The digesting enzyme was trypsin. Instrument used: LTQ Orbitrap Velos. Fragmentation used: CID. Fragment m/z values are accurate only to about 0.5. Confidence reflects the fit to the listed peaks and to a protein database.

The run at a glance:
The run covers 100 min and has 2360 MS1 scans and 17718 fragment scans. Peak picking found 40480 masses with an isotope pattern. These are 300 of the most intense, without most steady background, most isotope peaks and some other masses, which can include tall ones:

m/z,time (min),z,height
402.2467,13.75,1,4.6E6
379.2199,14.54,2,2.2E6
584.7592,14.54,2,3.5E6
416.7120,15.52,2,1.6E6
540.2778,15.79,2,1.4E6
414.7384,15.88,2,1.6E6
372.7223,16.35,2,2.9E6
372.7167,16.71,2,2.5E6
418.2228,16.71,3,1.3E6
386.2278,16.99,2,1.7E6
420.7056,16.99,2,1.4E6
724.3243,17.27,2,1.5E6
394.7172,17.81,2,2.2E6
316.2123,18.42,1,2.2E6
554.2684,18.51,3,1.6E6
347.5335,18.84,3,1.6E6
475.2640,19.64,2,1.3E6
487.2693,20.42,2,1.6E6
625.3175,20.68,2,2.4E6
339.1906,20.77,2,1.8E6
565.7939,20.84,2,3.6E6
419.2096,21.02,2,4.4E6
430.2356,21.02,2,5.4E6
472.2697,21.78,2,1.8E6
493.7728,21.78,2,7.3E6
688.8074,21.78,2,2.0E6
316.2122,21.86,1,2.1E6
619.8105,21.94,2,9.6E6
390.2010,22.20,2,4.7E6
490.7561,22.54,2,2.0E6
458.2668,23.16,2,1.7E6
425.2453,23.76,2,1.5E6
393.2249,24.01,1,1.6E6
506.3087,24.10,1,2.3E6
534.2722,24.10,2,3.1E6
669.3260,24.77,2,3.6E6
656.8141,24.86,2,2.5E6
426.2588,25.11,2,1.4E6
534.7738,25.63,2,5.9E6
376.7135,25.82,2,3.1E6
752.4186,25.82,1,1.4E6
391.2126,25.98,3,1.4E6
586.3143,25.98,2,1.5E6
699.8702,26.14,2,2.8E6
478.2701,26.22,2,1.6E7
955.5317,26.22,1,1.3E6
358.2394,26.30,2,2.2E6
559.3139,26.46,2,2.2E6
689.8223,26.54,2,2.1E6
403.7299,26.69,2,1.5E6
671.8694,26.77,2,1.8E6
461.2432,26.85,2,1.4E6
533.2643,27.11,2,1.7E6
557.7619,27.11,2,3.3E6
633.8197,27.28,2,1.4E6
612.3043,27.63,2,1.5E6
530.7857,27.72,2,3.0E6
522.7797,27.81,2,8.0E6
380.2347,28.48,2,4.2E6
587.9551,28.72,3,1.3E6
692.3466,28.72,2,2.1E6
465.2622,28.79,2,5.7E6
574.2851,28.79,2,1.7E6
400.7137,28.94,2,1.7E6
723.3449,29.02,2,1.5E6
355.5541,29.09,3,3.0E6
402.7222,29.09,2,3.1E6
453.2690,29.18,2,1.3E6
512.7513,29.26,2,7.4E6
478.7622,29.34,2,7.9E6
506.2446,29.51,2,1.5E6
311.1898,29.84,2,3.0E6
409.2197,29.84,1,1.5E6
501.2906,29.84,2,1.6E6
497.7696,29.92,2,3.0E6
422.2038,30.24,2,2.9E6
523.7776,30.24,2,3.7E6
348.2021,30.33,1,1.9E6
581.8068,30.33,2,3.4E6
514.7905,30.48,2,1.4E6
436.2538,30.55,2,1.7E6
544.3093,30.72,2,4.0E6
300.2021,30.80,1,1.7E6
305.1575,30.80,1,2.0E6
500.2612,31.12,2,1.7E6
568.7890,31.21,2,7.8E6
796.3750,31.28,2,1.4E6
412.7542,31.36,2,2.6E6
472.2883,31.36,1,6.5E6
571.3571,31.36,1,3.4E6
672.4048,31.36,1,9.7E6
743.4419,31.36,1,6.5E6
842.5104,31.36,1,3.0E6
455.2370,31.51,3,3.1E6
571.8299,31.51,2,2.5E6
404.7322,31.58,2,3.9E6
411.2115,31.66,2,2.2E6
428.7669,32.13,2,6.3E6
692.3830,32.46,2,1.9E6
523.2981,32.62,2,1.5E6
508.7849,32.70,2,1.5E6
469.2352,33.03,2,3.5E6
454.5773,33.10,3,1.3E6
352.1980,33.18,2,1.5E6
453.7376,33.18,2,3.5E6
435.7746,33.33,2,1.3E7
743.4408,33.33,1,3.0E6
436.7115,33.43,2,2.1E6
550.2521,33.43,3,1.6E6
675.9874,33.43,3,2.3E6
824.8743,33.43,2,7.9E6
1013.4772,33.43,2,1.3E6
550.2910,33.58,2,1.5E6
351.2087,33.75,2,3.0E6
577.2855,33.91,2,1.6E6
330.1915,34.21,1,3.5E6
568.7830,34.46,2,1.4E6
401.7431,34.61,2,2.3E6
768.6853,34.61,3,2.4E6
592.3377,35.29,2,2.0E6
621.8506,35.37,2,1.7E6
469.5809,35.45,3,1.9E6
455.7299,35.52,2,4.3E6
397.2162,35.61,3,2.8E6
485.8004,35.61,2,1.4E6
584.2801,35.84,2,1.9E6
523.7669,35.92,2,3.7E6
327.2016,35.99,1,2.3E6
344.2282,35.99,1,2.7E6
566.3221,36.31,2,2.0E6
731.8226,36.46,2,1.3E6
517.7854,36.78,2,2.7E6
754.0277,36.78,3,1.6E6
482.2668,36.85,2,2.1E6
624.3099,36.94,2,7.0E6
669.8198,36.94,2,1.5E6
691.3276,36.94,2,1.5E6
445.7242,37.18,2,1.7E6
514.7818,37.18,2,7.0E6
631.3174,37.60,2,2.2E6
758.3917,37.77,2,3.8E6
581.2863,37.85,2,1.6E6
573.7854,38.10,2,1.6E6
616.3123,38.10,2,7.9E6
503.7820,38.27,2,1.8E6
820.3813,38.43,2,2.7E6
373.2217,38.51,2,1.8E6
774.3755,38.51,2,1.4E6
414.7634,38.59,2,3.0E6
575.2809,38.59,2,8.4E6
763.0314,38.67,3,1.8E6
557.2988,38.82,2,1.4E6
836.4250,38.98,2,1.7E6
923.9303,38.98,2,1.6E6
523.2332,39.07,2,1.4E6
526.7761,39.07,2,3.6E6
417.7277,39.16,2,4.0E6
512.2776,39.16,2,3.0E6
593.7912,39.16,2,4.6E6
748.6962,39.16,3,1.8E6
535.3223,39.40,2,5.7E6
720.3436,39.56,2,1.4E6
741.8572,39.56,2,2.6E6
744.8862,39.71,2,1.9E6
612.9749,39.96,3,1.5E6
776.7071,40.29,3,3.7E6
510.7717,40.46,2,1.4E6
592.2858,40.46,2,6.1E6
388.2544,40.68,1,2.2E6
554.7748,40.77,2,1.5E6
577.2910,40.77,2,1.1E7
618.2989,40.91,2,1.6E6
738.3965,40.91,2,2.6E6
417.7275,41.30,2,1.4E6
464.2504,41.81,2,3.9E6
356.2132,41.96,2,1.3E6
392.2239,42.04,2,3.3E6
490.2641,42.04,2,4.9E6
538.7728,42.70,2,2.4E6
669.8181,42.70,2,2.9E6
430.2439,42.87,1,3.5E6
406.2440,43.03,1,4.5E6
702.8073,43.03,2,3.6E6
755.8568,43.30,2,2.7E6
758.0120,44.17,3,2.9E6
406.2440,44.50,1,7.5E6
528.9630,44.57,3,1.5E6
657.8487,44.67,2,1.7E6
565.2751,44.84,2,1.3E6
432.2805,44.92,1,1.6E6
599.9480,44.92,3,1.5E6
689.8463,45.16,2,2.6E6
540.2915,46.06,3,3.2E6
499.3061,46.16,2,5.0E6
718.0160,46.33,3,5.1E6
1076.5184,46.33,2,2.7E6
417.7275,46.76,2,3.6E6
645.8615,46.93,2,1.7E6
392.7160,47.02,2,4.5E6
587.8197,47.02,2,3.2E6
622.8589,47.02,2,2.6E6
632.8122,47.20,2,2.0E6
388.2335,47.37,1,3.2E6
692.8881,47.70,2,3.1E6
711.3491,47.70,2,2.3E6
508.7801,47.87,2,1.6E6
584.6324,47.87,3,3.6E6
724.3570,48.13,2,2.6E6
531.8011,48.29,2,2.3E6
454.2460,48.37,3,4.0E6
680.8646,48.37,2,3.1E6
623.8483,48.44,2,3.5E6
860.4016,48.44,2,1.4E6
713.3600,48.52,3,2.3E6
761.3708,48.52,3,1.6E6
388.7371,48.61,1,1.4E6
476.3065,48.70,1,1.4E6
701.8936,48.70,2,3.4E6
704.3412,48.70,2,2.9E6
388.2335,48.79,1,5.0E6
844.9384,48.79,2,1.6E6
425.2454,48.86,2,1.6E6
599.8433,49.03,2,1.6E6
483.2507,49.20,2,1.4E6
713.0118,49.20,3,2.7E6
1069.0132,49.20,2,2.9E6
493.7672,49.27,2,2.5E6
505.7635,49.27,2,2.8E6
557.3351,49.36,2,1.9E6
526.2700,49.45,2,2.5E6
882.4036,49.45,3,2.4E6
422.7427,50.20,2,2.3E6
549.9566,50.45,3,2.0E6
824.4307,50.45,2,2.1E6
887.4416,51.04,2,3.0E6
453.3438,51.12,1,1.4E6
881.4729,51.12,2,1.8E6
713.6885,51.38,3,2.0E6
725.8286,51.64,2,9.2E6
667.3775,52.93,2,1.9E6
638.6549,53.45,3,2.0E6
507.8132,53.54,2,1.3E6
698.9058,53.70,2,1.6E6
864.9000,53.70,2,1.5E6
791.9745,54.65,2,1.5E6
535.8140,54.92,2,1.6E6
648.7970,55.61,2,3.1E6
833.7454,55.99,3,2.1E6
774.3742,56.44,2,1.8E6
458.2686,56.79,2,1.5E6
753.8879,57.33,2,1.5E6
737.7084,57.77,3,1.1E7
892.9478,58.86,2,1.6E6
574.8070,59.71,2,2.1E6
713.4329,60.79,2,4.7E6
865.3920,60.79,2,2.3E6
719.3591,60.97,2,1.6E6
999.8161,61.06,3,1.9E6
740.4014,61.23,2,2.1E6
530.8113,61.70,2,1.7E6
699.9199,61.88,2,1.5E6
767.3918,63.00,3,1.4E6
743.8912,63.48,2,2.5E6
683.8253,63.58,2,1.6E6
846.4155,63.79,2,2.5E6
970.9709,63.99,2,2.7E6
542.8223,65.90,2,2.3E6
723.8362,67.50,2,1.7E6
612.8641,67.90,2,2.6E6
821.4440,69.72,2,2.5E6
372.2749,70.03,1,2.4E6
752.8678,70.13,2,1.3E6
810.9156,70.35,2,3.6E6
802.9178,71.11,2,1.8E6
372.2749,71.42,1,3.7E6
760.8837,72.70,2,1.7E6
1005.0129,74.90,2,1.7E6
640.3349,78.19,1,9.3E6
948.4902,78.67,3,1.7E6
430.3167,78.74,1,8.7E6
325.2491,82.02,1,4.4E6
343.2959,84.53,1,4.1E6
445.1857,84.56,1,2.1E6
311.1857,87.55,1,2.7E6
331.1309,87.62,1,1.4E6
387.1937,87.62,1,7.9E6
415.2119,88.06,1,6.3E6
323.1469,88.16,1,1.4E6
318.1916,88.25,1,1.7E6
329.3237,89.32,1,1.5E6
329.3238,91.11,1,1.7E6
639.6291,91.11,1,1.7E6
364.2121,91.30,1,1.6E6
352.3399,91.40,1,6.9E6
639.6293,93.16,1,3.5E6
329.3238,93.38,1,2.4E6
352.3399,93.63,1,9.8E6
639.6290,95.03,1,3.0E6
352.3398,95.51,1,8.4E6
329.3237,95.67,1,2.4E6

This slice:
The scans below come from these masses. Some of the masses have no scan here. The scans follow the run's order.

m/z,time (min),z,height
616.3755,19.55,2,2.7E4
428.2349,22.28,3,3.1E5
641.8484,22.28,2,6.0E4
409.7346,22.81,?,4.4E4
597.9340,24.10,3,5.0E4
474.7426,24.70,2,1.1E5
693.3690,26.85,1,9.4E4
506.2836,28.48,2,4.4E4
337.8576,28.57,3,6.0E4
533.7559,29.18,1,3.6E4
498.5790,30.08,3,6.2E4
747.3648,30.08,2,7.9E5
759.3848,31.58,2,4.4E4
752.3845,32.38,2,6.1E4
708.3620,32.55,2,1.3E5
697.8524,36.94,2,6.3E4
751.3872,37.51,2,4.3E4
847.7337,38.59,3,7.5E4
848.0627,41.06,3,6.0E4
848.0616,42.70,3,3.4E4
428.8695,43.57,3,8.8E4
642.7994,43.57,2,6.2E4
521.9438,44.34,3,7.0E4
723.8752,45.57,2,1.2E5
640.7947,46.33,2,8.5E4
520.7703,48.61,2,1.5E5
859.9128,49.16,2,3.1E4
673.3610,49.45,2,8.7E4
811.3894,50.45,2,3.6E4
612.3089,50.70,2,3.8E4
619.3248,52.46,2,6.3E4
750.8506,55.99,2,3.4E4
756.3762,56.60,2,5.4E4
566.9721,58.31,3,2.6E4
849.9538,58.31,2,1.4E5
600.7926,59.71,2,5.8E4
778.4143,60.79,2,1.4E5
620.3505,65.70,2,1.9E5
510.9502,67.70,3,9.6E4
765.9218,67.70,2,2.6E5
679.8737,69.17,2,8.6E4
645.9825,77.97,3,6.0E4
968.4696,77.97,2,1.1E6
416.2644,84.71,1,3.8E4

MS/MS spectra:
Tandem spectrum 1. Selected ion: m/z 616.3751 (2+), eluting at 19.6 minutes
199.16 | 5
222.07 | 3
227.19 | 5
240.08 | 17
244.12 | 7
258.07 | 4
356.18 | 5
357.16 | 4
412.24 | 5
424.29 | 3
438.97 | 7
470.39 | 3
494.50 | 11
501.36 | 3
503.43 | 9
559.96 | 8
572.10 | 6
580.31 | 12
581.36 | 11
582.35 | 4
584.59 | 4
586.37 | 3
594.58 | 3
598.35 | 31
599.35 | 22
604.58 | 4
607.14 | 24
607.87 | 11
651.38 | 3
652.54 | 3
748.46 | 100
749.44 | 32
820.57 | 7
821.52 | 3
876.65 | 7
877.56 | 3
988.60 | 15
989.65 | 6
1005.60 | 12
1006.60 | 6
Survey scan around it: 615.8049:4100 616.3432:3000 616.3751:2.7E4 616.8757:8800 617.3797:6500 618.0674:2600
Top candidate: IIEKPAPAPAPK (prob. 99%)
Fragment matches: y_2 244.12, y_4 412.24, y_6 580.31, y_7 651.38, y_8 748.46, y_9 876.65, y_9^2 438.97, y_10 1005.60, y_10^2 503.43, y_11^2 559.96, b_3 356.18, b_5 581.36, b_8 820.57, b_10 988.60, y_10-18^2 494.50, a_2 199.16, precursor-18^2 607.14, b_5+i 582.35, b_8+i 821.52, y_9+i 877.56, b_10+i 989.65, y_10+i 1006.60

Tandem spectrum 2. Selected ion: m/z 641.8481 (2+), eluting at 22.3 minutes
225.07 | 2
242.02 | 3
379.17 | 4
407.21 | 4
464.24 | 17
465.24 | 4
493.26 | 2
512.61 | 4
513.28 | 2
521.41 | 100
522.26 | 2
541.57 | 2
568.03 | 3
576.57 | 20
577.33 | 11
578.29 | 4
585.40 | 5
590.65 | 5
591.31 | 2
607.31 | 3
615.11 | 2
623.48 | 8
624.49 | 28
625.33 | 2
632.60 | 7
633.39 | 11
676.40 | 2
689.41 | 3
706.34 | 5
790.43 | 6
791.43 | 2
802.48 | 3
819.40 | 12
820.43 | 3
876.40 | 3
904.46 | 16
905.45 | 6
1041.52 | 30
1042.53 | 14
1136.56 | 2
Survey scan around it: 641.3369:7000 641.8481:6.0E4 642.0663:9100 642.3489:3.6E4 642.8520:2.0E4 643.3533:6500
Top candidate: IQHNNVIGPYK (prob. 99%)
Fragment matches: y_3 407.21, y_4 464.24, y_5 577.33, y_6 676.40, y_7 790.43, y_8 904.46, y_9 1041.52, y_9^2 521.41, y_10^2 585.40, b_2 242.02, b_3 379.17, b_4 493.26, b_5 607.31, b_6 706.34, b_7 819.40, b_8 876.40, b_10 1136.56, b_2-17 225.07, b_6-17 689.41, b_7-17 802.48, y_5+i 578.29, b_7+i 820.43, y_8+i 905.45, y_9+i 1042.53

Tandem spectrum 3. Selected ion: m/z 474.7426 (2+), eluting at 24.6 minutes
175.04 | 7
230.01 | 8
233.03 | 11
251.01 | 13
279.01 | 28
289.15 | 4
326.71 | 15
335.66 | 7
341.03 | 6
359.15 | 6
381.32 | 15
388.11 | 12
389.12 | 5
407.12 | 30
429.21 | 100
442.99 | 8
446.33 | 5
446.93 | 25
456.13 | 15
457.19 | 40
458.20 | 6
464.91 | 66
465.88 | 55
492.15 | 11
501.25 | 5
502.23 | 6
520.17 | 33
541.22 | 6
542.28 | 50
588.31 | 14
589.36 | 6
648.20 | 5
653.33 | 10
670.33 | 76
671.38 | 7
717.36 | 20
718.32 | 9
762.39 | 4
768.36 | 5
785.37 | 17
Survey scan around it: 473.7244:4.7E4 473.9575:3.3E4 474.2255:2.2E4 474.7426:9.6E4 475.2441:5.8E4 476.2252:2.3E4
Top candidate: YDQLPNAK (prob. 85%)
Fragment matches: y_4 429.21, y_5 542.28, y_6 670.33, y_6^2 335.66, y_7 785.37, b_2 279.01, b_3 407.12, b_4 520.17, y_6-17 653.33, y_7-17 768.36, b_4-18 502.23, a_2 251.01, a_4 492.15, y_6+i 671.38

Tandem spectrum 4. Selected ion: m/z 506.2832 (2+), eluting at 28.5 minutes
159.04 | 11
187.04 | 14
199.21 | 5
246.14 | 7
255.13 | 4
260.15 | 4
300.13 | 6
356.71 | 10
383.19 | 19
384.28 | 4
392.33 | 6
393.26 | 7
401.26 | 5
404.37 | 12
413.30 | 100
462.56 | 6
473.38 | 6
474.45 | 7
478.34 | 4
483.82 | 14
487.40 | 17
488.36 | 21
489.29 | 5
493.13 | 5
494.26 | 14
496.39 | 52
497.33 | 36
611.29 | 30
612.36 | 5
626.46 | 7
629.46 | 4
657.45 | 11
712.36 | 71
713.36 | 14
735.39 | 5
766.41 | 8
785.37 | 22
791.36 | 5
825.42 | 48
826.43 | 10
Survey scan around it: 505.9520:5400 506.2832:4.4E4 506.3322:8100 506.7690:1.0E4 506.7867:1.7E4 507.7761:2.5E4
Top candidate: SVITDIHAR (prob. 99%)
Fragment matches: y_2 246.14, y_3 383.19, y_4 496.39, y_5 611.29, y_6 712.36, y_6^2 356.71, y_7 825.42, y_7^2 413.30, b_2 187.04, b_3 300.13, b_4 401.26, b_6 629.46, b_7 766.41, y_4-18 478.34, y_7-18^2 404.37, a_2 159.04, y_3+i 384.28, y_5+i 612.36, y_6+i 713.36, y_7+i 826.43

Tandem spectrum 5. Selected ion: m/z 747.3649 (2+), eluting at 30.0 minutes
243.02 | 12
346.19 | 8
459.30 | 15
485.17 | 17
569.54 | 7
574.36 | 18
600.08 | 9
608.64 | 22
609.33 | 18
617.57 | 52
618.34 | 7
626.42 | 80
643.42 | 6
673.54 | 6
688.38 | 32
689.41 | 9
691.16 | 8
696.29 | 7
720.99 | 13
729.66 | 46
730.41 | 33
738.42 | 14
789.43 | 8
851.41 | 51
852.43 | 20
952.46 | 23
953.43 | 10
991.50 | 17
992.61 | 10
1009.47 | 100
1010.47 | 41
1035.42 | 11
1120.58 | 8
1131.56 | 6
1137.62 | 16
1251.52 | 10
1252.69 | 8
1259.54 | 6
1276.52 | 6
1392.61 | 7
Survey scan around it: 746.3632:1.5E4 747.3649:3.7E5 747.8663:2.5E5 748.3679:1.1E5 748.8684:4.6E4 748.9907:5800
Top candidate: LENQGTYNDLQAK (prob. 99%)
Fragment matches: y_3 346.19, y_4 459.30, y_5 574.36, y_6 688.38, y_7 851.41, y_8 952.46, y_9 1009.47, y_10 1137.62, y_10^2 569.54, y_11 1251.52, y_11^2 626.42, y_12^2 691.16, b_2 243.02, b_4 485.17, b_6 643.42, b_9 1035.42, b_11 1276.52, y_9-18 991.50, b_7-17 789.43, b_10-17 1131.56, b_11-17 1259.54, y_10-17 or a_10 1120.58, precursor-18^2 738.42, y_6+i 689.41, y_7+i 852.43, y_8+i 953.43, y_9-18+i 992.61, y_9+i 1010.47, y_11+i 1252.69

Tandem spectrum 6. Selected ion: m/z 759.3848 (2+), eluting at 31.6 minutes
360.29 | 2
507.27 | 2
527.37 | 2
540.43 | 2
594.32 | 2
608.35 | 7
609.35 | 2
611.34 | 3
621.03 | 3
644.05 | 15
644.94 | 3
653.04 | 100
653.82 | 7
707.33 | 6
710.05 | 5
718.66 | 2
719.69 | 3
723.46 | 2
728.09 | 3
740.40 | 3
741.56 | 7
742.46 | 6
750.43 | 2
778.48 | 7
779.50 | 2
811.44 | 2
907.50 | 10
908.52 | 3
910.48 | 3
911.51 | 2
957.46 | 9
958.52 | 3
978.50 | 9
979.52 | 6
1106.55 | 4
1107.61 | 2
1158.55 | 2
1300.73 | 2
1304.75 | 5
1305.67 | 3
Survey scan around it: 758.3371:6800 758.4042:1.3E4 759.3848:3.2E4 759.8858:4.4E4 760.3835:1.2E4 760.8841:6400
Top candidate: VNPTQAEAVTM[+15.9949]AAAK (prob. 99%)
Fragment matches: y_4 360.29, y_5 507.27, y_6 608.35, y_7 707.33, y_8 778.48, y_9 907.50, y_10 978.50, y_11 1106.55, y_13 1304.75, y_13^2 653.04, y_14^2 710.05, b_5 540.43, b_6 611.34, b_7 740.40, b_8 811.44, b_9 910.48, b_11 1158.55, b_13 1300.73, y_13-18^2 644.05, b_6-17 594.32, precursor-18^2 750.43, y_6+i 609.35, y_8+i 779.50, y_9+i 908.52, b_9+i 911.51, y_10+i 979.52, y_11+i 1107.61, y_13+i 1305.67

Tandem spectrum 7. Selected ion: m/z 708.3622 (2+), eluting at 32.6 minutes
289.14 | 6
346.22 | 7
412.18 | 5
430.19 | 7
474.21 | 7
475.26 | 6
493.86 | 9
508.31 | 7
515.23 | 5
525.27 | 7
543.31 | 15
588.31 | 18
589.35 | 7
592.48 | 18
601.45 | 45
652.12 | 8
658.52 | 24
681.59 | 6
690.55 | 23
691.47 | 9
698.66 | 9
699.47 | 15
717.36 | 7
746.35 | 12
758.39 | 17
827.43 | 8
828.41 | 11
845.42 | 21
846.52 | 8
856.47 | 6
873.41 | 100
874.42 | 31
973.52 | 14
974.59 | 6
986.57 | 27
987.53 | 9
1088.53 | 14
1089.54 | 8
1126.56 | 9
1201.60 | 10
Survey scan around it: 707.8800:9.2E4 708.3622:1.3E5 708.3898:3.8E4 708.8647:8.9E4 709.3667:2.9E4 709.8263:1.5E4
Top candidate: no reliable match

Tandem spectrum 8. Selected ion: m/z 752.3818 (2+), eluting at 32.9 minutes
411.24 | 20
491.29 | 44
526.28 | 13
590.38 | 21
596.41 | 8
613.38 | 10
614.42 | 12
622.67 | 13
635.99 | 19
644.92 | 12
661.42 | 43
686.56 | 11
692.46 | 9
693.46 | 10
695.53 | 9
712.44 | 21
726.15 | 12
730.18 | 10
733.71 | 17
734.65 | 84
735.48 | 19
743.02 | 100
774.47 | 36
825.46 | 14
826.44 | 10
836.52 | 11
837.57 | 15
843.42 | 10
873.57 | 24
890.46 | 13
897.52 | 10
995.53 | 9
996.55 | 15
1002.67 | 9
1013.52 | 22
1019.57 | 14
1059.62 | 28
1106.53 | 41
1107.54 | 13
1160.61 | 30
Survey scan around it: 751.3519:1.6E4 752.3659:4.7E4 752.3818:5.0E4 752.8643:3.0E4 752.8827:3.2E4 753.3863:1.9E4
Top candidate: NTQTGEVIAVGSEAK (prob. 90%)
Fragment matches: y_5 491.29, y_6 590.38, y_7 661.42, y_8 774.47, y_9 873.57, y_10 1002.67, y_11 1059.62, y_12 1160.61, y_13^2 644.92, y_14^2 695.53, b_8 843.42, b_10 1013.52, b_6-18 613.38, b_7-18 712.44, b_8-18 825.46, b_9-17 897.52, b_10-18 995.53, b_10-17 996.55, precursor-18^2 743.02

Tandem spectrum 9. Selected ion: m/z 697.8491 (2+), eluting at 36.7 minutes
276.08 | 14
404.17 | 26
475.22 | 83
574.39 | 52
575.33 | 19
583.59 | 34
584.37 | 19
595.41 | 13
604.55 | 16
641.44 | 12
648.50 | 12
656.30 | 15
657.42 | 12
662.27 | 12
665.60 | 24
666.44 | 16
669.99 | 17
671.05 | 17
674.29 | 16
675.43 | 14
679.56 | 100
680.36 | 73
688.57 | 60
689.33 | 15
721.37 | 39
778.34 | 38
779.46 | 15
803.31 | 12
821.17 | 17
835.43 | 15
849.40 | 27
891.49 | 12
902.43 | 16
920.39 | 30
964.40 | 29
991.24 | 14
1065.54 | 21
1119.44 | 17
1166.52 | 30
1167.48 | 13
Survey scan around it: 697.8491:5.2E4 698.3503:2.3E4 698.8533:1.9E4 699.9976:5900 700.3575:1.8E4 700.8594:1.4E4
Top candidate: VETTDQFVAQTR (prob. 99%)
Fragment matches: y_2 276.08, y_3 404.17, y_4 475.22, y_5 574.39, y_6 721.37, y_7 849.40, y_8 964.40, y_9 1065.54, y_10 1166.52, y_10^2 583.59, y_11^2 648.50, b_6 674.29, b_8 920.39, b_10 1119.44, b_6-18 656.30, b_7-18 803.31, b_8-18 902.43, precursor-18^2 688.57, y_5+i 575.33, y_10+i 1167.48

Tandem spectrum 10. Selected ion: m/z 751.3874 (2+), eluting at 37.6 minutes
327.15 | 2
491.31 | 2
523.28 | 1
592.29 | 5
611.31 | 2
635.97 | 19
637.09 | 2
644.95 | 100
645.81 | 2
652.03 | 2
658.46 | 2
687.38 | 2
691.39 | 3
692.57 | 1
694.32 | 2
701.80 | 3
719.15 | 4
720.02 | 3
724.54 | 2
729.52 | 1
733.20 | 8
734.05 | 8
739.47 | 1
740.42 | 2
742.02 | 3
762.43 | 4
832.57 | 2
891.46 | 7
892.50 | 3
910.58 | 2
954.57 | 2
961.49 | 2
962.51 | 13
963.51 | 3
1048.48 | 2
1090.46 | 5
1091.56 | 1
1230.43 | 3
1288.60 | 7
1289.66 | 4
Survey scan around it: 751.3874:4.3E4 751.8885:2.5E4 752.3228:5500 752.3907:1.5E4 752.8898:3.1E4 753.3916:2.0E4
Relative to scan 6, the neutral mass is about 15.99 Da lighter. Recurring here: that scan's b_6, b_7 and b_9. Moved by the same mass: scan 6's y_5 to 491.31, y_6 to 592.29, y_7 to 691.39, y_8 to 762.43, y_9 to 891.46.
Top candidate: VNPTQAEAVTMAAAK (prob. 99%)
Fragment matches: y_5 491.31, y_6 592.29, y_7 691.39, y_8 762.43, y_9 891.46, y_10 962.51, y_11 1090.46, y_13 1288.60, y_13^2 644.95, y_14^2 701.80, b_6 611.31, b_7 740.42, b_9 910.58, y_13-18^2 635.97, b_5-17 523.28, y_7+i 692.57, y_10+i 963.51, y_11+i 1091.56, y_13+i 1289.66

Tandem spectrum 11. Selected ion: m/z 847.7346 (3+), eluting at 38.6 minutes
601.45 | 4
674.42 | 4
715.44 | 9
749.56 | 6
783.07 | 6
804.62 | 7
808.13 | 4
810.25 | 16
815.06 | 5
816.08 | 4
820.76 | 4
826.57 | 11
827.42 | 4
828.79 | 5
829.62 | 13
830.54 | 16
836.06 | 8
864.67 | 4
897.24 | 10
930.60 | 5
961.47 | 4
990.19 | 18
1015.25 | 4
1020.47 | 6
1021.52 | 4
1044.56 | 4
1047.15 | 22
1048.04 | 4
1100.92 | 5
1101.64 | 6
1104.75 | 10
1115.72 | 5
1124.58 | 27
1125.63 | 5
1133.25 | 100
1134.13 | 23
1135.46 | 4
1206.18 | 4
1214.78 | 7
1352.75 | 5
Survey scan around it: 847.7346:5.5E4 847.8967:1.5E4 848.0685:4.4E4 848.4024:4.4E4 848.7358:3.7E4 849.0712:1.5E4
Top candidate: LYGDNGEDLKGSTM[+15.9949]NSQNGVNALK (prob. 99%)
Fragment matches: y_6 601.45, y_7 715.44, y_9 930.60, y_10 1044.56, y_15^2 783.07, y_17^2 897.24, y_18^2 961.47, y_19^2 990.19, y_20^2 1047.15, y_21^2 1104.75, y_22^2 1133.25, y_23^2 1214.78, y_23^3 810.25, y_8-17 826.57, y_16-18^2 830.54, y_8-17+i 827.42

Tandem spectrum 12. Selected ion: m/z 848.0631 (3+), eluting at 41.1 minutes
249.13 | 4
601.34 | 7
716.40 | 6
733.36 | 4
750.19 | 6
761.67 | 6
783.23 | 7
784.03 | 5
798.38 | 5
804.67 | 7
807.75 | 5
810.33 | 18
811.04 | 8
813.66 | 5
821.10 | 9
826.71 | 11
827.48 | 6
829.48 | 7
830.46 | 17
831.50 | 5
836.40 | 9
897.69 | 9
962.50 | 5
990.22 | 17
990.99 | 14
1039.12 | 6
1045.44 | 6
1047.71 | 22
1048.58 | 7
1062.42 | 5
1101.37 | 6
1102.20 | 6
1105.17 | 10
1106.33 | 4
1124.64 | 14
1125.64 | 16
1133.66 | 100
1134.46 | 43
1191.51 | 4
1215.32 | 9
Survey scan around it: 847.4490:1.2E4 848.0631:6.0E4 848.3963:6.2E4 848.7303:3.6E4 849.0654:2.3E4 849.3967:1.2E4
Against scan 11, this peptide measures about 0.99 Da heavier. Recurring here: that scan's y_6, y_15^2, y_17^2, y_19^2, y_21^2, y_22^2 and y_23^3.
Top candidate: LYGDNGEDLKGSTM[+15.9949]NSQN[+0.9840]GVNALK (prob. 80%) / LYGDNGEDLKGSTM[+15.9949]NSQNGVN[+0.9840]ALK (prob. 5%)
The doubt is over which residue is modified.
Fragment matches (first sequence): y_6 601.34, y_7 716.40, y_10 1045.44, y_15^2 783.23, y_17^2 897.69, y_19^2 990.22, y_20^2 1047.71, y_21^2 1105.17, y_22^2 1133.66, y_23^2 1215.32, y_23^3 810.33, y_22-18^2 1124.64, a_2 249.13, a_8 836.40

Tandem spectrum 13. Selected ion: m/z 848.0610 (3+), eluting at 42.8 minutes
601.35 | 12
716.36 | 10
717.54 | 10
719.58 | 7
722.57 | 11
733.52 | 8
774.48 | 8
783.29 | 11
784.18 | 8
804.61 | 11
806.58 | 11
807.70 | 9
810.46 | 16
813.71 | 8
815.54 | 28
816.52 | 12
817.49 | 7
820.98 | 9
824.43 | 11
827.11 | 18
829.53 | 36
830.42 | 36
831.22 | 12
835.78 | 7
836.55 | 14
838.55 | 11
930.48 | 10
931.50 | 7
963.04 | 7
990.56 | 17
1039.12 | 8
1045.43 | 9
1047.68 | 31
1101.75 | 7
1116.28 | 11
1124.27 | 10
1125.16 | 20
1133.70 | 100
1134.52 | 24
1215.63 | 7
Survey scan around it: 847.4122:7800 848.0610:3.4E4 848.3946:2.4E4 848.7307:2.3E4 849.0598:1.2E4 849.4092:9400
Relative to scan 11, this peptide measures about 0.98 Da heavier. Recurring here: scan 11's y_6, y_15^2, y_19^2 and y_22^2.
Top candidate: LYGDNGEDLKGSTM[+15.9949]NSQN[+0.9840]GVNALK (prob. 85%)
Fragment matches: y_6 601.35, y_7 716.36, y_10 1045.43, y_14^2 719.58, y_15^2 783.29, y_19^2 990.56, y_20^2 1047.68, y_22^2 1133.70, b_15^2 806.58, y_15-18^2 774.48

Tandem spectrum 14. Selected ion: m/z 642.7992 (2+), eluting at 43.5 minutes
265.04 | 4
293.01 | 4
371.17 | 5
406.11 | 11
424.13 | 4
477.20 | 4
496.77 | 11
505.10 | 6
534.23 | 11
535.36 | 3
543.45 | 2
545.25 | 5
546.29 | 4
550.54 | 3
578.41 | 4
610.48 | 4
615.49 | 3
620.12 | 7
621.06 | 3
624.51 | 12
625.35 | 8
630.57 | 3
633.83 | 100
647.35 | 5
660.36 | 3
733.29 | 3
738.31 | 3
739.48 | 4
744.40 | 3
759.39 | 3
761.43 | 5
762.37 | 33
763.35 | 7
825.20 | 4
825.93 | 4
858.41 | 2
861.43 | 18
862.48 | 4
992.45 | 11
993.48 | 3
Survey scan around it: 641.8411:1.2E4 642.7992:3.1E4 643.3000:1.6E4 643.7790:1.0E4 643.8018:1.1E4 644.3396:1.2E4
Top candidate: EYMVDLYSHK (prob. 99%)
Fragment matches: y_3 371.17, y_4 534.23, y_5 647.35, y_6 762.37, y_7 861.43, y_8 992.45, y_8^2 496.77, y_9^2 578.41, b_2 293.01, b_3 424.13, y_6-18 744.40, b_3-18 406.11, b_4-18 505.10, b_5-18 620.12, b_6-18 733.29, a_2 265.04, precursor-18^2 633.83, y_4+i 535.36, b_5-18+i 621.06, y_6+i 763.35, y_7+i 862.48, y_8+i 993.48

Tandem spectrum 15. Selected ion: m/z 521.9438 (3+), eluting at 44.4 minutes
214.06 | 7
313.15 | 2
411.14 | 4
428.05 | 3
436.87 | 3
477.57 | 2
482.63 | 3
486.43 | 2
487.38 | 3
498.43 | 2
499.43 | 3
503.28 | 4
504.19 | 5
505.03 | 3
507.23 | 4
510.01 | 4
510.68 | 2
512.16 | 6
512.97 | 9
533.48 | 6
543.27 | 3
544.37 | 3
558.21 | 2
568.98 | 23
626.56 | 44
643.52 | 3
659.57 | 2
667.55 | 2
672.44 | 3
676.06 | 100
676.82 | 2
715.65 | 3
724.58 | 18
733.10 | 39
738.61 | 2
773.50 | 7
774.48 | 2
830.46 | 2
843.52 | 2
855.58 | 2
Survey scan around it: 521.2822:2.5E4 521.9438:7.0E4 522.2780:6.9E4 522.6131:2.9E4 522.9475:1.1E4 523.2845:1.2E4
Top candidate: none found

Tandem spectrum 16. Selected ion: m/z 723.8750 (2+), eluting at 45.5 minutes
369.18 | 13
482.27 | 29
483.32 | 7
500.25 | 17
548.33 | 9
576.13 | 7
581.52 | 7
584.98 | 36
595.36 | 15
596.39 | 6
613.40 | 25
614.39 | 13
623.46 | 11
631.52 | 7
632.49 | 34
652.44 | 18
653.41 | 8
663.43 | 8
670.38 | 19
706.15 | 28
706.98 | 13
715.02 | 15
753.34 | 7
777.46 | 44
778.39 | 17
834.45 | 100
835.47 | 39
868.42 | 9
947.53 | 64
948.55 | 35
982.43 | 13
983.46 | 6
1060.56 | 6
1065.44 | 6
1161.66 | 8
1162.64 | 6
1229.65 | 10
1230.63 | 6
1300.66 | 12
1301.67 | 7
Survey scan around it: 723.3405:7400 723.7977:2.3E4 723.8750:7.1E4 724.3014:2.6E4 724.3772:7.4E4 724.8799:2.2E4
Top candidate: DAVTIIGGGDSTAAAK (prob. 99%)
Fragment matches: y_6 548.33, y_7 663.43, y_9 777.46, y_10 834.45, y_11 947.53, y_12 1060.56, y_13 1161.66, y_13^2 581.52, b_5 500.25, b_6 613.40, b_7 670.38, b_14 1229.65, b_15 1300.66, b_4-18 369.18, b_5-18 482.27, b_6-18 595.36, b_7-18 652.44, precursor-18^2 715.02, b_6+i 614.39, b_7-18+i 653.41, y_9+i 778.39, y_10+i 835.47, y_11+i 948.55, y_13+i 1162.64, b_14+i 1230.63, b_15+i 1301.67

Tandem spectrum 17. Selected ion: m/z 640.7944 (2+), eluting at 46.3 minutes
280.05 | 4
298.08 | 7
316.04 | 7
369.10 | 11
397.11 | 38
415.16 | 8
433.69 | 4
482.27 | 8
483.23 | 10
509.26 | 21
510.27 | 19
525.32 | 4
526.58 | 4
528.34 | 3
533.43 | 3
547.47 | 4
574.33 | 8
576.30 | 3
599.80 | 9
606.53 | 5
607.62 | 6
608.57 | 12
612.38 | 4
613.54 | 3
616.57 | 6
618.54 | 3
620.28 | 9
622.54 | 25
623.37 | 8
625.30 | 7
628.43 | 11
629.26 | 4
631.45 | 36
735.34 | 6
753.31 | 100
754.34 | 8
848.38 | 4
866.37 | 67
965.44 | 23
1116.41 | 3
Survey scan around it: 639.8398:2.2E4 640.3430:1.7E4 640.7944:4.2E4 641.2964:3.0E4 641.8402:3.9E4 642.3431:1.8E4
Top candidate: EWVIDESQM[+15.9949]K (prob. 99%)
Fragment matches: y_4 509.26, y_6 753.31, y_7 866.37, y_7^2 433.69, y_8 965.44, y_8^2 483.23, y_9^2 576.30, b_2 316.04, b_3 415.16, b_4 528.34, y_5-18 620.28, y_6-18 735.34, y_7-18 848.38, b_2-18 298.08, b_3-18 397.11, b_5-18 625.30, b_9-18 1116.41, precursor-18^2 631.45

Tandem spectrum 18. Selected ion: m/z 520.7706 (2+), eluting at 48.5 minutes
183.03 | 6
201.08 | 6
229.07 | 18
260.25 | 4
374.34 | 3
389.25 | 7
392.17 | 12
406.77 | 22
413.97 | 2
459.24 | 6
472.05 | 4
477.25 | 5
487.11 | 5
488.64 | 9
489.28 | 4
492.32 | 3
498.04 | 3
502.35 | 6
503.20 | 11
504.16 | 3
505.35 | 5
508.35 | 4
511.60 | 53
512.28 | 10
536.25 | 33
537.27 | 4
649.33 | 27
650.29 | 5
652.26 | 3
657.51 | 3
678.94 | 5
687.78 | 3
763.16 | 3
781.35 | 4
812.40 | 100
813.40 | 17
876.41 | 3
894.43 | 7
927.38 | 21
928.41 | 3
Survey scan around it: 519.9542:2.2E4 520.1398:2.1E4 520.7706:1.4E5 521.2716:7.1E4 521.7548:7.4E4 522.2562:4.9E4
Top candidate: LDYIM[+15.9949]ELK (prob. 99%)
Fragment matches: y_2 260.25, y_3 389.25, y_4 536.25, y_5 649.33, y_6 812.40, y_6^2 406.77, y_7 927.38, b_2 229.07, b_3 392.17, b_4 505.35, b_5 652.26, b_6 781.35, b_7 894.43, b_7-18 876.41, a_2 201.08, a_4 477.25, precursor-18^2 511.60, y_4+i 537.27, y_5+i 650.29, y_6+i 813.40, y_7+i 928.41

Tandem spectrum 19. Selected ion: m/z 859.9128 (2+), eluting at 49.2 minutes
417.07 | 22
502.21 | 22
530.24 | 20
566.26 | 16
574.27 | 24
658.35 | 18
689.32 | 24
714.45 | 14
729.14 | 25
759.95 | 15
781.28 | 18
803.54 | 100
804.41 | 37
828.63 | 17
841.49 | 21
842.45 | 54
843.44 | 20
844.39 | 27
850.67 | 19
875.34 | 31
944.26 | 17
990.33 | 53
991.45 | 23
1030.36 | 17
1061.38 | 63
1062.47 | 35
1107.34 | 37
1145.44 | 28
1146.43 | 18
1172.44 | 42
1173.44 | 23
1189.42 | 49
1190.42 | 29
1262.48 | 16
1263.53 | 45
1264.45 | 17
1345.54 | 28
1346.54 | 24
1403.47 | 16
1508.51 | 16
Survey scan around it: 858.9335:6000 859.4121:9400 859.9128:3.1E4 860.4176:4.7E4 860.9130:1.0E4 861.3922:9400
Top candidate: LPYGVQADADDAADAVK (prob. 99%)
Fragment matches: y_6 574.27, y_7 689.32, y_9 875.34, y_10 990.33, y_11 1061.38, y_12 1189.42, y_14 1345.54, y_15 1508.51, y_16^2 803.54, b_5 530.24, b_6 658.35, b_8 844.39, b_10 1030.36, b_11 1145.44, y_12-17 1172.44, a_5 502.21, precursor-18^2 850.67, y_10+i 991.45, y_11+i 1062.47, b_11+i 1146.43, y_12-17+i 1173.44, y_12+i 1190.42, y_14+i 1346.54

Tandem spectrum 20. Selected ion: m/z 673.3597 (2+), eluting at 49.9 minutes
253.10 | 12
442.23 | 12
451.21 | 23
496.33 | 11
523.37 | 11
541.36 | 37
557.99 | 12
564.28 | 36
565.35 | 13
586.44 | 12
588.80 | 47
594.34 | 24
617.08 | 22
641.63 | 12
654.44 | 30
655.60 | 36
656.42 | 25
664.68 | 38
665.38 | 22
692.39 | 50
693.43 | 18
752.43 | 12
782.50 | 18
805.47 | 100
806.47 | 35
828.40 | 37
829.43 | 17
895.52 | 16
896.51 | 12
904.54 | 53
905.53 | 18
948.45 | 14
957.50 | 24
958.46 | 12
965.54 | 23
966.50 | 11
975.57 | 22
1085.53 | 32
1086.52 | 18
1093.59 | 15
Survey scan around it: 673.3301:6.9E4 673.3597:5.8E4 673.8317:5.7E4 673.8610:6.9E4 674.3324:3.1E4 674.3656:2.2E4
Top candidate: LGEAAVLQIM[+15.9949]ER (prob. 99%)
Fragment matches: y_3 451.21, y_4 564.28, y_5 692.39, y_6 805.47, y_7 904.54, y_8 975.57, y_10^2 588.80, y_11^2 617.08, b_5 442.23, b_6 541.36, b_7 654.44, b_8 782.50, b_9 895.52, b_6-18 523.37, precursor-18^2 664.68, y_4+i 565.35, y_5+i 693.43, y_6+i 806.47, y_7+i 905.53

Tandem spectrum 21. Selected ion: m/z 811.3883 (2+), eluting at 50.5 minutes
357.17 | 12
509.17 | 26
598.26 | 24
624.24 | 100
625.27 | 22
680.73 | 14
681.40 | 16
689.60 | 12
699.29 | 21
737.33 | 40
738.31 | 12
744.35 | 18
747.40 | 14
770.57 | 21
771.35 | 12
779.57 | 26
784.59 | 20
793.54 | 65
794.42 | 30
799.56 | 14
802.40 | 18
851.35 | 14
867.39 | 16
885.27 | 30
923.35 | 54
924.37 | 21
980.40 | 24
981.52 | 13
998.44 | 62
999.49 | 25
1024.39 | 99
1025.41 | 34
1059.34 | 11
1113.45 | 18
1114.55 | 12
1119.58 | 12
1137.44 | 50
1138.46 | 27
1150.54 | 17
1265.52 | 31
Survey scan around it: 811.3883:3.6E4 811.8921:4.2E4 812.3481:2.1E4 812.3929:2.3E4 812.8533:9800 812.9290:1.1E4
Top candidate: GGEIQLTDAIDTM[+15.9949]NK (prob. 99%)
Fragment matches: y_4 509.17, y_5 624.24, y_6 737.33, y_8 923.35, y_9 1024.39, y_10 1137.44, y_11 1265.52, b_4 357.17, b_6 598.26, b_7 699.29, b_9 885.27, b_10 998.44, b_11 1113.45, y_12-18^2 680.73, b_9-18 867.39, b_10-18 980.40, precursor-18^2 802.40, y_5+i 625.27, y_6+i 738.31, y_8+i 924.37, b_10-18+i 981.52, b_10+i 999.49, y_9+i 1025.41, b_11+i 1114.55, y_10+i 1138.46

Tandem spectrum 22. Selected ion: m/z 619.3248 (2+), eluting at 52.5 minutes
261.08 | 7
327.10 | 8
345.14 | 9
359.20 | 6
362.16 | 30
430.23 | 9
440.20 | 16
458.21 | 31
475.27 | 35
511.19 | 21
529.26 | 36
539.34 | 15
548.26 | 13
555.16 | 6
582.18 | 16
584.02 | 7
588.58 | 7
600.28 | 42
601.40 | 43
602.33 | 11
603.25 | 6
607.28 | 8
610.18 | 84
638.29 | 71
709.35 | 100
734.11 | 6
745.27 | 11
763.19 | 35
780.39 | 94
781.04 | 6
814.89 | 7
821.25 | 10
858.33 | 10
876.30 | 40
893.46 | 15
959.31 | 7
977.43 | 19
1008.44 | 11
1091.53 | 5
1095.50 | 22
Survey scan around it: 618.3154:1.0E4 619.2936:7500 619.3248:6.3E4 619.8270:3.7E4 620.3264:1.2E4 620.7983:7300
Top candidate: AASDLAAYITNK (prob. 99%)
Fragment matches: y_2 261.08, y_3 362.16, y_4 475.27, y_5 638.29, y_6 709.35, y_7 780.39, y_8 893.46, y_9 1008.44, y_10 1095.50, y_10^2 548.26, y_11^2 584.02, b_4 345.14, b_5 458.21, b_6 529.26, b_7 600.28, b_8 763.19, b_9 876.30, b_10 977.43, b_11 1091.53, y_10-18^2 539.34, b_4-18 327.10, b_5-18 440.20, b_6-18 511.19, b_7-18 582.18, b_8-18 745.27, b_9-18 858.33, b_10-18 959.31, a_5 430.23, precursor-18^2 610.18

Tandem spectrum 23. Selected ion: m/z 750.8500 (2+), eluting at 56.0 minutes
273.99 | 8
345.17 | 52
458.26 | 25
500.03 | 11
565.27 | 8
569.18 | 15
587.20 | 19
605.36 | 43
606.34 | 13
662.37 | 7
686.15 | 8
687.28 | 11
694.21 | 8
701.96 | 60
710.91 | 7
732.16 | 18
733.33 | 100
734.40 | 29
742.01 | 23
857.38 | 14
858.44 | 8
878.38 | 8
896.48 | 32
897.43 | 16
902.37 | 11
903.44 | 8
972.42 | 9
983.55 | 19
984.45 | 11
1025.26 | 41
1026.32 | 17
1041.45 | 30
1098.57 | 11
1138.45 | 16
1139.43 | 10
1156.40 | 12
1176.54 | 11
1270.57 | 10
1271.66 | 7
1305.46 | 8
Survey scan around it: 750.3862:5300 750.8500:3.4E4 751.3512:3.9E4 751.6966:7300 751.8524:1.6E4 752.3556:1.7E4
Top candidate: ETGDDSYQFIAVR (prob. 99%)
Fragment matches: y_2 273.99, y_3 345.17, y_4 458.26, y_5 605.36, y_6 733.33, y_7 896.48, y_8 983.55, y_9 1098.57, y_11 1270.57, b_10 1156.40, b_5-18 500.03, b_6-18 587.20, b_10-18 1138.45, precursor-18^2 742.01, y_5+i 606.34, y_6+i 734.40, y_7+i 897.43, y_8+i 984.45, y_11+i 1271.66

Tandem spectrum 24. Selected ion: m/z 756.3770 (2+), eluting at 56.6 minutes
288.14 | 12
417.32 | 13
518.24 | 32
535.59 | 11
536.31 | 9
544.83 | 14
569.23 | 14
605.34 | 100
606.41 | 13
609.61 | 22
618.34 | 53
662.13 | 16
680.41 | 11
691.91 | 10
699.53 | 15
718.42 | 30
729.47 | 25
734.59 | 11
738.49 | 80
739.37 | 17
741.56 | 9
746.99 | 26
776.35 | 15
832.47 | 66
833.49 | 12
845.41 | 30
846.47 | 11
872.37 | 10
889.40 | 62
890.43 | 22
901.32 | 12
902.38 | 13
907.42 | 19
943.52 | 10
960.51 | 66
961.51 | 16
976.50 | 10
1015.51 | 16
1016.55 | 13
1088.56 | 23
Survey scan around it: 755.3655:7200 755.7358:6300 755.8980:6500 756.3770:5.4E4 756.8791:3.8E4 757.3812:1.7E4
Top candidate: EFFQQNLSTELR (prob. 99%)
Fragment matches: y_2 288.14, y_3 417.32, y_4 518.24, y_5 605.34, y_6 718.42, y_7 832.47, y_8 960.51, y_9 1088.56, y_9^2 544.83, y_10^2 618.34, y_11^2 691.91, b_5 680.41, b_7 907.42, y_8-17 943.52, b_6-18 776.35, b_7-18 889.40, b_8-18 976.50, y_5+i 606.41, y_7+i 833.49, y_8+i 961.51

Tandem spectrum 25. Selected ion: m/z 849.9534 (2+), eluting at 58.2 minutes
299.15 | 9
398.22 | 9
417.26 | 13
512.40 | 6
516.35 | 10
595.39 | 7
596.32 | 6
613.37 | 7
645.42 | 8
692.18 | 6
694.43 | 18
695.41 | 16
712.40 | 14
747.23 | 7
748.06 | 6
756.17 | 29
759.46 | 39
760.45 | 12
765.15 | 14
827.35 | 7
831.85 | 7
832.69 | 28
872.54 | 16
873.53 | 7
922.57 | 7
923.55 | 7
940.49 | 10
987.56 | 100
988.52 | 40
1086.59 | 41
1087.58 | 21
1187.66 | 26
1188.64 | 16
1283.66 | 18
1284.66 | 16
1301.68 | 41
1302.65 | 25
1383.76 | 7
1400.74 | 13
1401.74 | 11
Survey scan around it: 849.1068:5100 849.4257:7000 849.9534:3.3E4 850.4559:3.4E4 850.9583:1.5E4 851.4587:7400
Top candidate: VAQVNTVDINEVLER (prob. 99%)
Fragment matches: y_3 417.26, y_4 516.35, y_5 645.42, y_6 759.46, y_7 872.54, y_8 987.56, y_9 1086.59, y_10 1187.66, y_11 1301.68, y_12 1400.74, y_13^2 765.15, b_3 299.15, b_4 398.22, b_5 512.40, b_6 613.37, b_7 712.40, b_8 827.35, b_9 940.49, y_11-18 1283.66, y_12-17 1383.76, b_6-18 595.39, b_7-18 694.43, b_9-18 922.57, y_6+i 760.45, y_7+i 873.53, y_8+i 988.52, y_9+i 1087.58, y_10+i 1188.64, y_11+i 1302.65, y_12+i 1401.74

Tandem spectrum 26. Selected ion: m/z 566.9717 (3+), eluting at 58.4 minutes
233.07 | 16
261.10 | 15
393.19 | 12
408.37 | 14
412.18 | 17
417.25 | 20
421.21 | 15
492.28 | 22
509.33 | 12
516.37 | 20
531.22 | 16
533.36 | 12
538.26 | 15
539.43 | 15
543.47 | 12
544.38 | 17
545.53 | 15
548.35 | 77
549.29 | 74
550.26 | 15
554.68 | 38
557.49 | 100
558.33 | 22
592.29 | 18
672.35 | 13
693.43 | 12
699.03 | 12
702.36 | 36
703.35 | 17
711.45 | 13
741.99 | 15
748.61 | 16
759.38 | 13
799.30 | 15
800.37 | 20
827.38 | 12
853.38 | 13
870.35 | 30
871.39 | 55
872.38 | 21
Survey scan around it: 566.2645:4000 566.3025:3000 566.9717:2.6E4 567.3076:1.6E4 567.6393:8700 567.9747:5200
Same neutral mass as scan 25, in a different charge state and at about the same time. The peaks in common include scan 25's b_8, y_3, y_4 and y_6.
Top candidate: VAQVNTVDINEVLER (prob. 90%)
Fragment matches: y_3 417.25, y_4 516.37, y_6 759.38, y_14^2 800.37, b_8 827.38, b_11^2 592.29

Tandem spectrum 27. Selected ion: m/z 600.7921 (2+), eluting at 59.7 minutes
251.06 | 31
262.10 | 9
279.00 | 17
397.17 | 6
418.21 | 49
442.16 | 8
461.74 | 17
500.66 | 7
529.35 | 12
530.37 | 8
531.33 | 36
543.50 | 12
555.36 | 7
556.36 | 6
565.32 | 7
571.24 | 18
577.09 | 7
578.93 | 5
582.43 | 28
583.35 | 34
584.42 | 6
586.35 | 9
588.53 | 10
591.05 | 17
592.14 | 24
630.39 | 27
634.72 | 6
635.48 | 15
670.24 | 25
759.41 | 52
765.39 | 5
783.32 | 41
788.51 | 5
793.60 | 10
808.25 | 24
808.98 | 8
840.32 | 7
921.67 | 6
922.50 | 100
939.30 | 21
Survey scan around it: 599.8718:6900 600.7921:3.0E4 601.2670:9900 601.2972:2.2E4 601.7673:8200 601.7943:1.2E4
Top candidate: DYYEVLGVDK (prob. 99%)
Fragment matches: y_2 262.10, y_4 418.21, y_5 531.33, y_6 630.39, y_7 759.41, y_8 922.50, y_8^2 461.74, y_9^2 543.50, b_2 279.00, b_3 442.16, b_4 571.24, b_5 670.24, b_6 783.32, b_7 840.32, b_8 939.30, b_6-18 765.39, a_2 251.06

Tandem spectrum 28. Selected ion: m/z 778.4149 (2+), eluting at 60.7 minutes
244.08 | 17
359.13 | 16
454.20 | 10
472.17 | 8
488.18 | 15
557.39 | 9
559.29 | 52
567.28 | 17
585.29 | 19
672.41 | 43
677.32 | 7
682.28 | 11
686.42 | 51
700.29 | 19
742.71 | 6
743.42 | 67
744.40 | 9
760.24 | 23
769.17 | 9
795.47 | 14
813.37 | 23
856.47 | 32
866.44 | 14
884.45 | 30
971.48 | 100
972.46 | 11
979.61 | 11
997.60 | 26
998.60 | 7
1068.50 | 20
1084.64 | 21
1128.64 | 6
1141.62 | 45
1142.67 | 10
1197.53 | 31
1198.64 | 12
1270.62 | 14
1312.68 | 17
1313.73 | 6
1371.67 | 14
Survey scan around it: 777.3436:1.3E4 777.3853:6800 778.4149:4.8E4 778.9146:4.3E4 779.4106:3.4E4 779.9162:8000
Top candidate: AITEGIDIALAEDPK (prob. 99%)
Fragment matches: y_2 244.08, y_3 359.13, y_4 488.18, y_5 559.29, y_6 672.41, y_7 743.42, y_8 856.47, y_9 971.48, y_10 1084.64, y_11 1141.62, y_12 1270.62, y_13 1371.67, y_13^2 686.42, y_14^2 742.71, b_5 472.17, b_6 585.29, b_7 700.29, b_8 813.37, b_9 884.45, b_10 997.60, b_11 1068.50, b_12 1197.53, b_13 1312.68, y_13-18^2 677.32, b_5-18 454.20, b_6-18 567.28, b_7-18 682.28, b_8-18 795.47, b_9-18 866.44, b_10-18 979.61, a_6 557.39, precursor-18^2 769.17, y_7+i 744.40, y_9+i 972.46, b_10+i 998.60, y_11+i 1142.67, b_12+i 1198.64, b_13+i 1313.73

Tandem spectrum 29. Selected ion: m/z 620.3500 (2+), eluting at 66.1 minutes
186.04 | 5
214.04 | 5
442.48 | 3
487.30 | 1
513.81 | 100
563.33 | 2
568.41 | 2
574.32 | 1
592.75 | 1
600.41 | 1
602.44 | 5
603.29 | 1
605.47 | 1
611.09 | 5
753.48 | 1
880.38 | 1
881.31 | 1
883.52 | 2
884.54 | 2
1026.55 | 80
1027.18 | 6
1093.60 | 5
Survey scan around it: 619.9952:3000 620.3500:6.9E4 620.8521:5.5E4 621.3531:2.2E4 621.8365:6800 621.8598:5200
Top candidate: NVPDDVLQLVK (prob. 95%)
Fragment matches: y_4 487.30, y_9 1026.55, y_9^2 513.81, b_2 214.04, b_10 1093.60, a_2 186.04

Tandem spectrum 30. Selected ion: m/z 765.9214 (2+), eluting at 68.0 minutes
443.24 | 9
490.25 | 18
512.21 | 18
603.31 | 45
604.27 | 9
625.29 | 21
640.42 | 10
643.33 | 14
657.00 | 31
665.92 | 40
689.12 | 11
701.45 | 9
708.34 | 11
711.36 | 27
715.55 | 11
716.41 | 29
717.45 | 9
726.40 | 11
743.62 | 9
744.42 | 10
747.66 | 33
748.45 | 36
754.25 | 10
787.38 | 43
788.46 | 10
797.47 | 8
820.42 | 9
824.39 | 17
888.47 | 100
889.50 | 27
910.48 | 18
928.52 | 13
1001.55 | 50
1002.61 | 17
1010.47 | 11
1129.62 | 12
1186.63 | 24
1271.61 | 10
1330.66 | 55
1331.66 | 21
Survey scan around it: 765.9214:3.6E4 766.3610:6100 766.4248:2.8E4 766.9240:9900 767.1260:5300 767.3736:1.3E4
Top candidate: TVGSGQITAILDDIK (prob. 99%)
Fragment matches: y_4 490.25, y_5 603.31, y_6 716.41, y_7 787.38, y_8 888.47, y_9 1001.55, y_10 1129.62, y_11 1186.63, y_13 1330.66, y_13^2 665.92, y_14^2 715.55, b_7 643.33, b_8 744.42, b_10 928.52, b_13 1271.61, y_13-18^2 657.00, b_6-18 512.21, b_7-18 625.29, b_8-18 726.40, b_9-18 797.47, b_10-18 910.48, y_5+i 604.27, y_6+i 717.45, y_7+i 788.46, y_8+i 889.50, y_9+i 1002.61, y_13+i 1331.66

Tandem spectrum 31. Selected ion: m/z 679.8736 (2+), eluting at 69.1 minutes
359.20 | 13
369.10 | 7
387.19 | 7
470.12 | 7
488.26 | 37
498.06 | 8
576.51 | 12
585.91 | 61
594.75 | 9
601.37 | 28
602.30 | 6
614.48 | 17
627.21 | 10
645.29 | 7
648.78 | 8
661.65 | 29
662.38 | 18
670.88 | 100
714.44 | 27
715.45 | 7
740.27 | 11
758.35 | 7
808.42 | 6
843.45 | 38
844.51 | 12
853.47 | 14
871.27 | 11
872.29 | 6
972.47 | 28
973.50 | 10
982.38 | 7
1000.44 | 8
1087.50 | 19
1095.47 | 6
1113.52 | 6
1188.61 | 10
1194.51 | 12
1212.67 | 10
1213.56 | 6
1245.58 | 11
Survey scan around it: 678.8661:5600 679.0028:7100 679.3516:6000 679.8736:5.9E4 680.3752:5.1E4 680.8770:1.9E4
Top candidate: LGTDEELLELVK (prob. 99%)
Fragment matches: y_3 359.20, y_4 488.26, y_5 601.37, y_6 714.44, y_7 843.45, y_8 972.47, y_9 1087.50, y_10 1188.61, y_10^2 594.75, y_11 1245.58, b_4 387.19, b_6 645.29, b_7 758.35, b_8 871.27, b_9 1000.44, b_10 1113.52, b_11 1212.67, y_10-18^2 585.91, y_11-18^2 614.48, b_4-18 369.10, b_5-18 498.06, b_6-18 627.21, b_7-18 740.27, b_8-18 853.47, b_9-18 982.38, b_10-18 1095.47, b_11-18 1194.51, precursor-18^2 670.88, y_5+i 602.30, y_6+i 715.45, y_7+i 844.51, b_8+i 872.29, y_8+i 973.50, b_11+i 1213.56

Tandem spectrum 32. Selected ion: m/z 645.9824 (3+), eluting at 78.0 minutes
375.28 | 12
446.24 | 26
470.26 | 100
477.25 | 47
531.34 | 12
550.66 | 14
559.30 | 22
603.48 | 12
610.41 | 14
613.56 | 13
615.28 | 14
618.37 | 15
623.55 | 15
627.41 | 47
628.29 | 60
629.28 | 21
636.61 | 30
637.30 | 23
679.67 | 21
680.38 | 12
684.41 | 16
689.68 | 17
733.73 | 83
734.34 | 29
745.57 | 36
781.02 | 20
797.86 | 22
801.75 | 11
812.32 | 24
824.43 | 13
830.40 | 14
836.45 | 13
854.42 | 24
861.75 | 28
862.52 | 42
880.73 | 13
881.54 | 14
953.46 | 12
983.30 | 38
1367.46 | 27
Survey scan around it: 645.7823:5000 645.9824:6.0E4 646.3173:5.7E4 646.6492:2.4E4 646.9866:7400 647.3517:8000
Top candidate: DLLSEYDFPGDDVPVVR (prob. 99%)
Fragment matches: y_4 470.26, y_9 953.46, y_9^2 477.25, y_10^2 550.66, y_12^2 689.68, y_14^2 797.86, y_15^2 854.42, b_7 836.45, b_8 983.30, b_12 1367.46, b_13^2 733.73, b_16^2 881.54, y_6 or b_12^2 684.41

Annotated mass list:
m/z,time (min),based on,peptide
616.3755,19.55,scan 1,IIEKPAPAPAPK
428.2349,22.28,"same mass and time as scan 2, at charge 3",IQHNNVIGPYK
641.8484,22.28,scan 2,IQHNNVIGPYK
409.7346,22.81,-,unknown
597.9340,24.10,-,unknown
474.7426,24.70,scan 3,YDQLPNAK
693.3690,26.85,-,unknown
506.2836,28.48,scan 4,SVITDIHAR
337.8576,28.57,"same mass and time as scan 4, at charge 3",SVITDIHAR
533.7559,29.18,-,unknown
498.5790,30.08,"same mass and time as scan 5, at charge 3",LENQGTYNDLQAK
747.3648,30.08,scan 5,LENQGTYNDLQAK
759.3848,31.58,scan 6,VNPTQAEAVTM[+15.9949]AAAK
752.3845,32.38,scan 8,NTQTGEVIAVGSEAK
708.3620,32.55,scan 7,unknown
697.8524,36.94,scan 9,VETTDQFVAQTR
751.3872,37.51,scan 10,VNPTQAEAVTMAAAK
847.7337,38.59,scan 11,LYGDNGEDLKGSTM[+15.9949]NSQNGVNALK
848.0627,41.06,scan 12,LYGDNGEDLKGSTM[+15.9949]NSQN[+0.9840]GVNALK (site uncertain)
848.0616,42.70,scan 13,LYGDNGEDLKGSTM[+15.9949]NSQN[+0.9840]GVNALK
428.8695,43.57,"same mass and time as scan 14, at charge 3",EYMVDLYSHK
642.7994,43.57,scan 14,EYMVDLYSHK
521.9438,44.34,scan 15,unknown
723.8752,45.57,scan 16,DAVTIIGGGDSTAAAK
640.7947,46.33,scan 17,EWVIDESQM[+15.9949]K
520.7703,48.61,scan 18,LDYIM[+15.9949]ELK
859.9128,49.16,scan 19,LPYGVQADADDAADAVK
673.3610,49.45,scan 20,LGEAAVLQIM[+15.9949]ER
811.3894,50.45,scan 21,GGEIQLTDAIDTM[+15.9949]NK
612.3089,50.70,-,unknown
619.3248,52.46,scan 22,AASDLAAYITNK
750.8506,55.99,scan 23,ETGDDSYQFIAVR
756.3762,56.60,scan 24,EFFQQNLSTELR
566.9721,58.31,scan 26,VAQVNTVDINEVLER
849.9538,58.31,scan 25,VAQVNTVDINEVLER
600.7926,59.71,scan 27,DYYEVLGVDK
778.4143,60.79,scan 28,AITEGIDIALAEDPK
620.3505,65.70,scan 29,NVPDDVLQLVK
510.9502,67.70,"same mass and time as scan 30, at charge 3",TVGSGQITAILDDIK
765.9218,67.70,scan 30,TVGSGQITAILDDIK
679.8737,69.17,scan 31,LGTDEELLELVK
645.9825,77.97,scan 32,DLLSEYDFPGDDVPVVR
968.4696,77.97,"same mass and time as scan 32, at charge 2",DLLSEYDFPGDDVPVVR
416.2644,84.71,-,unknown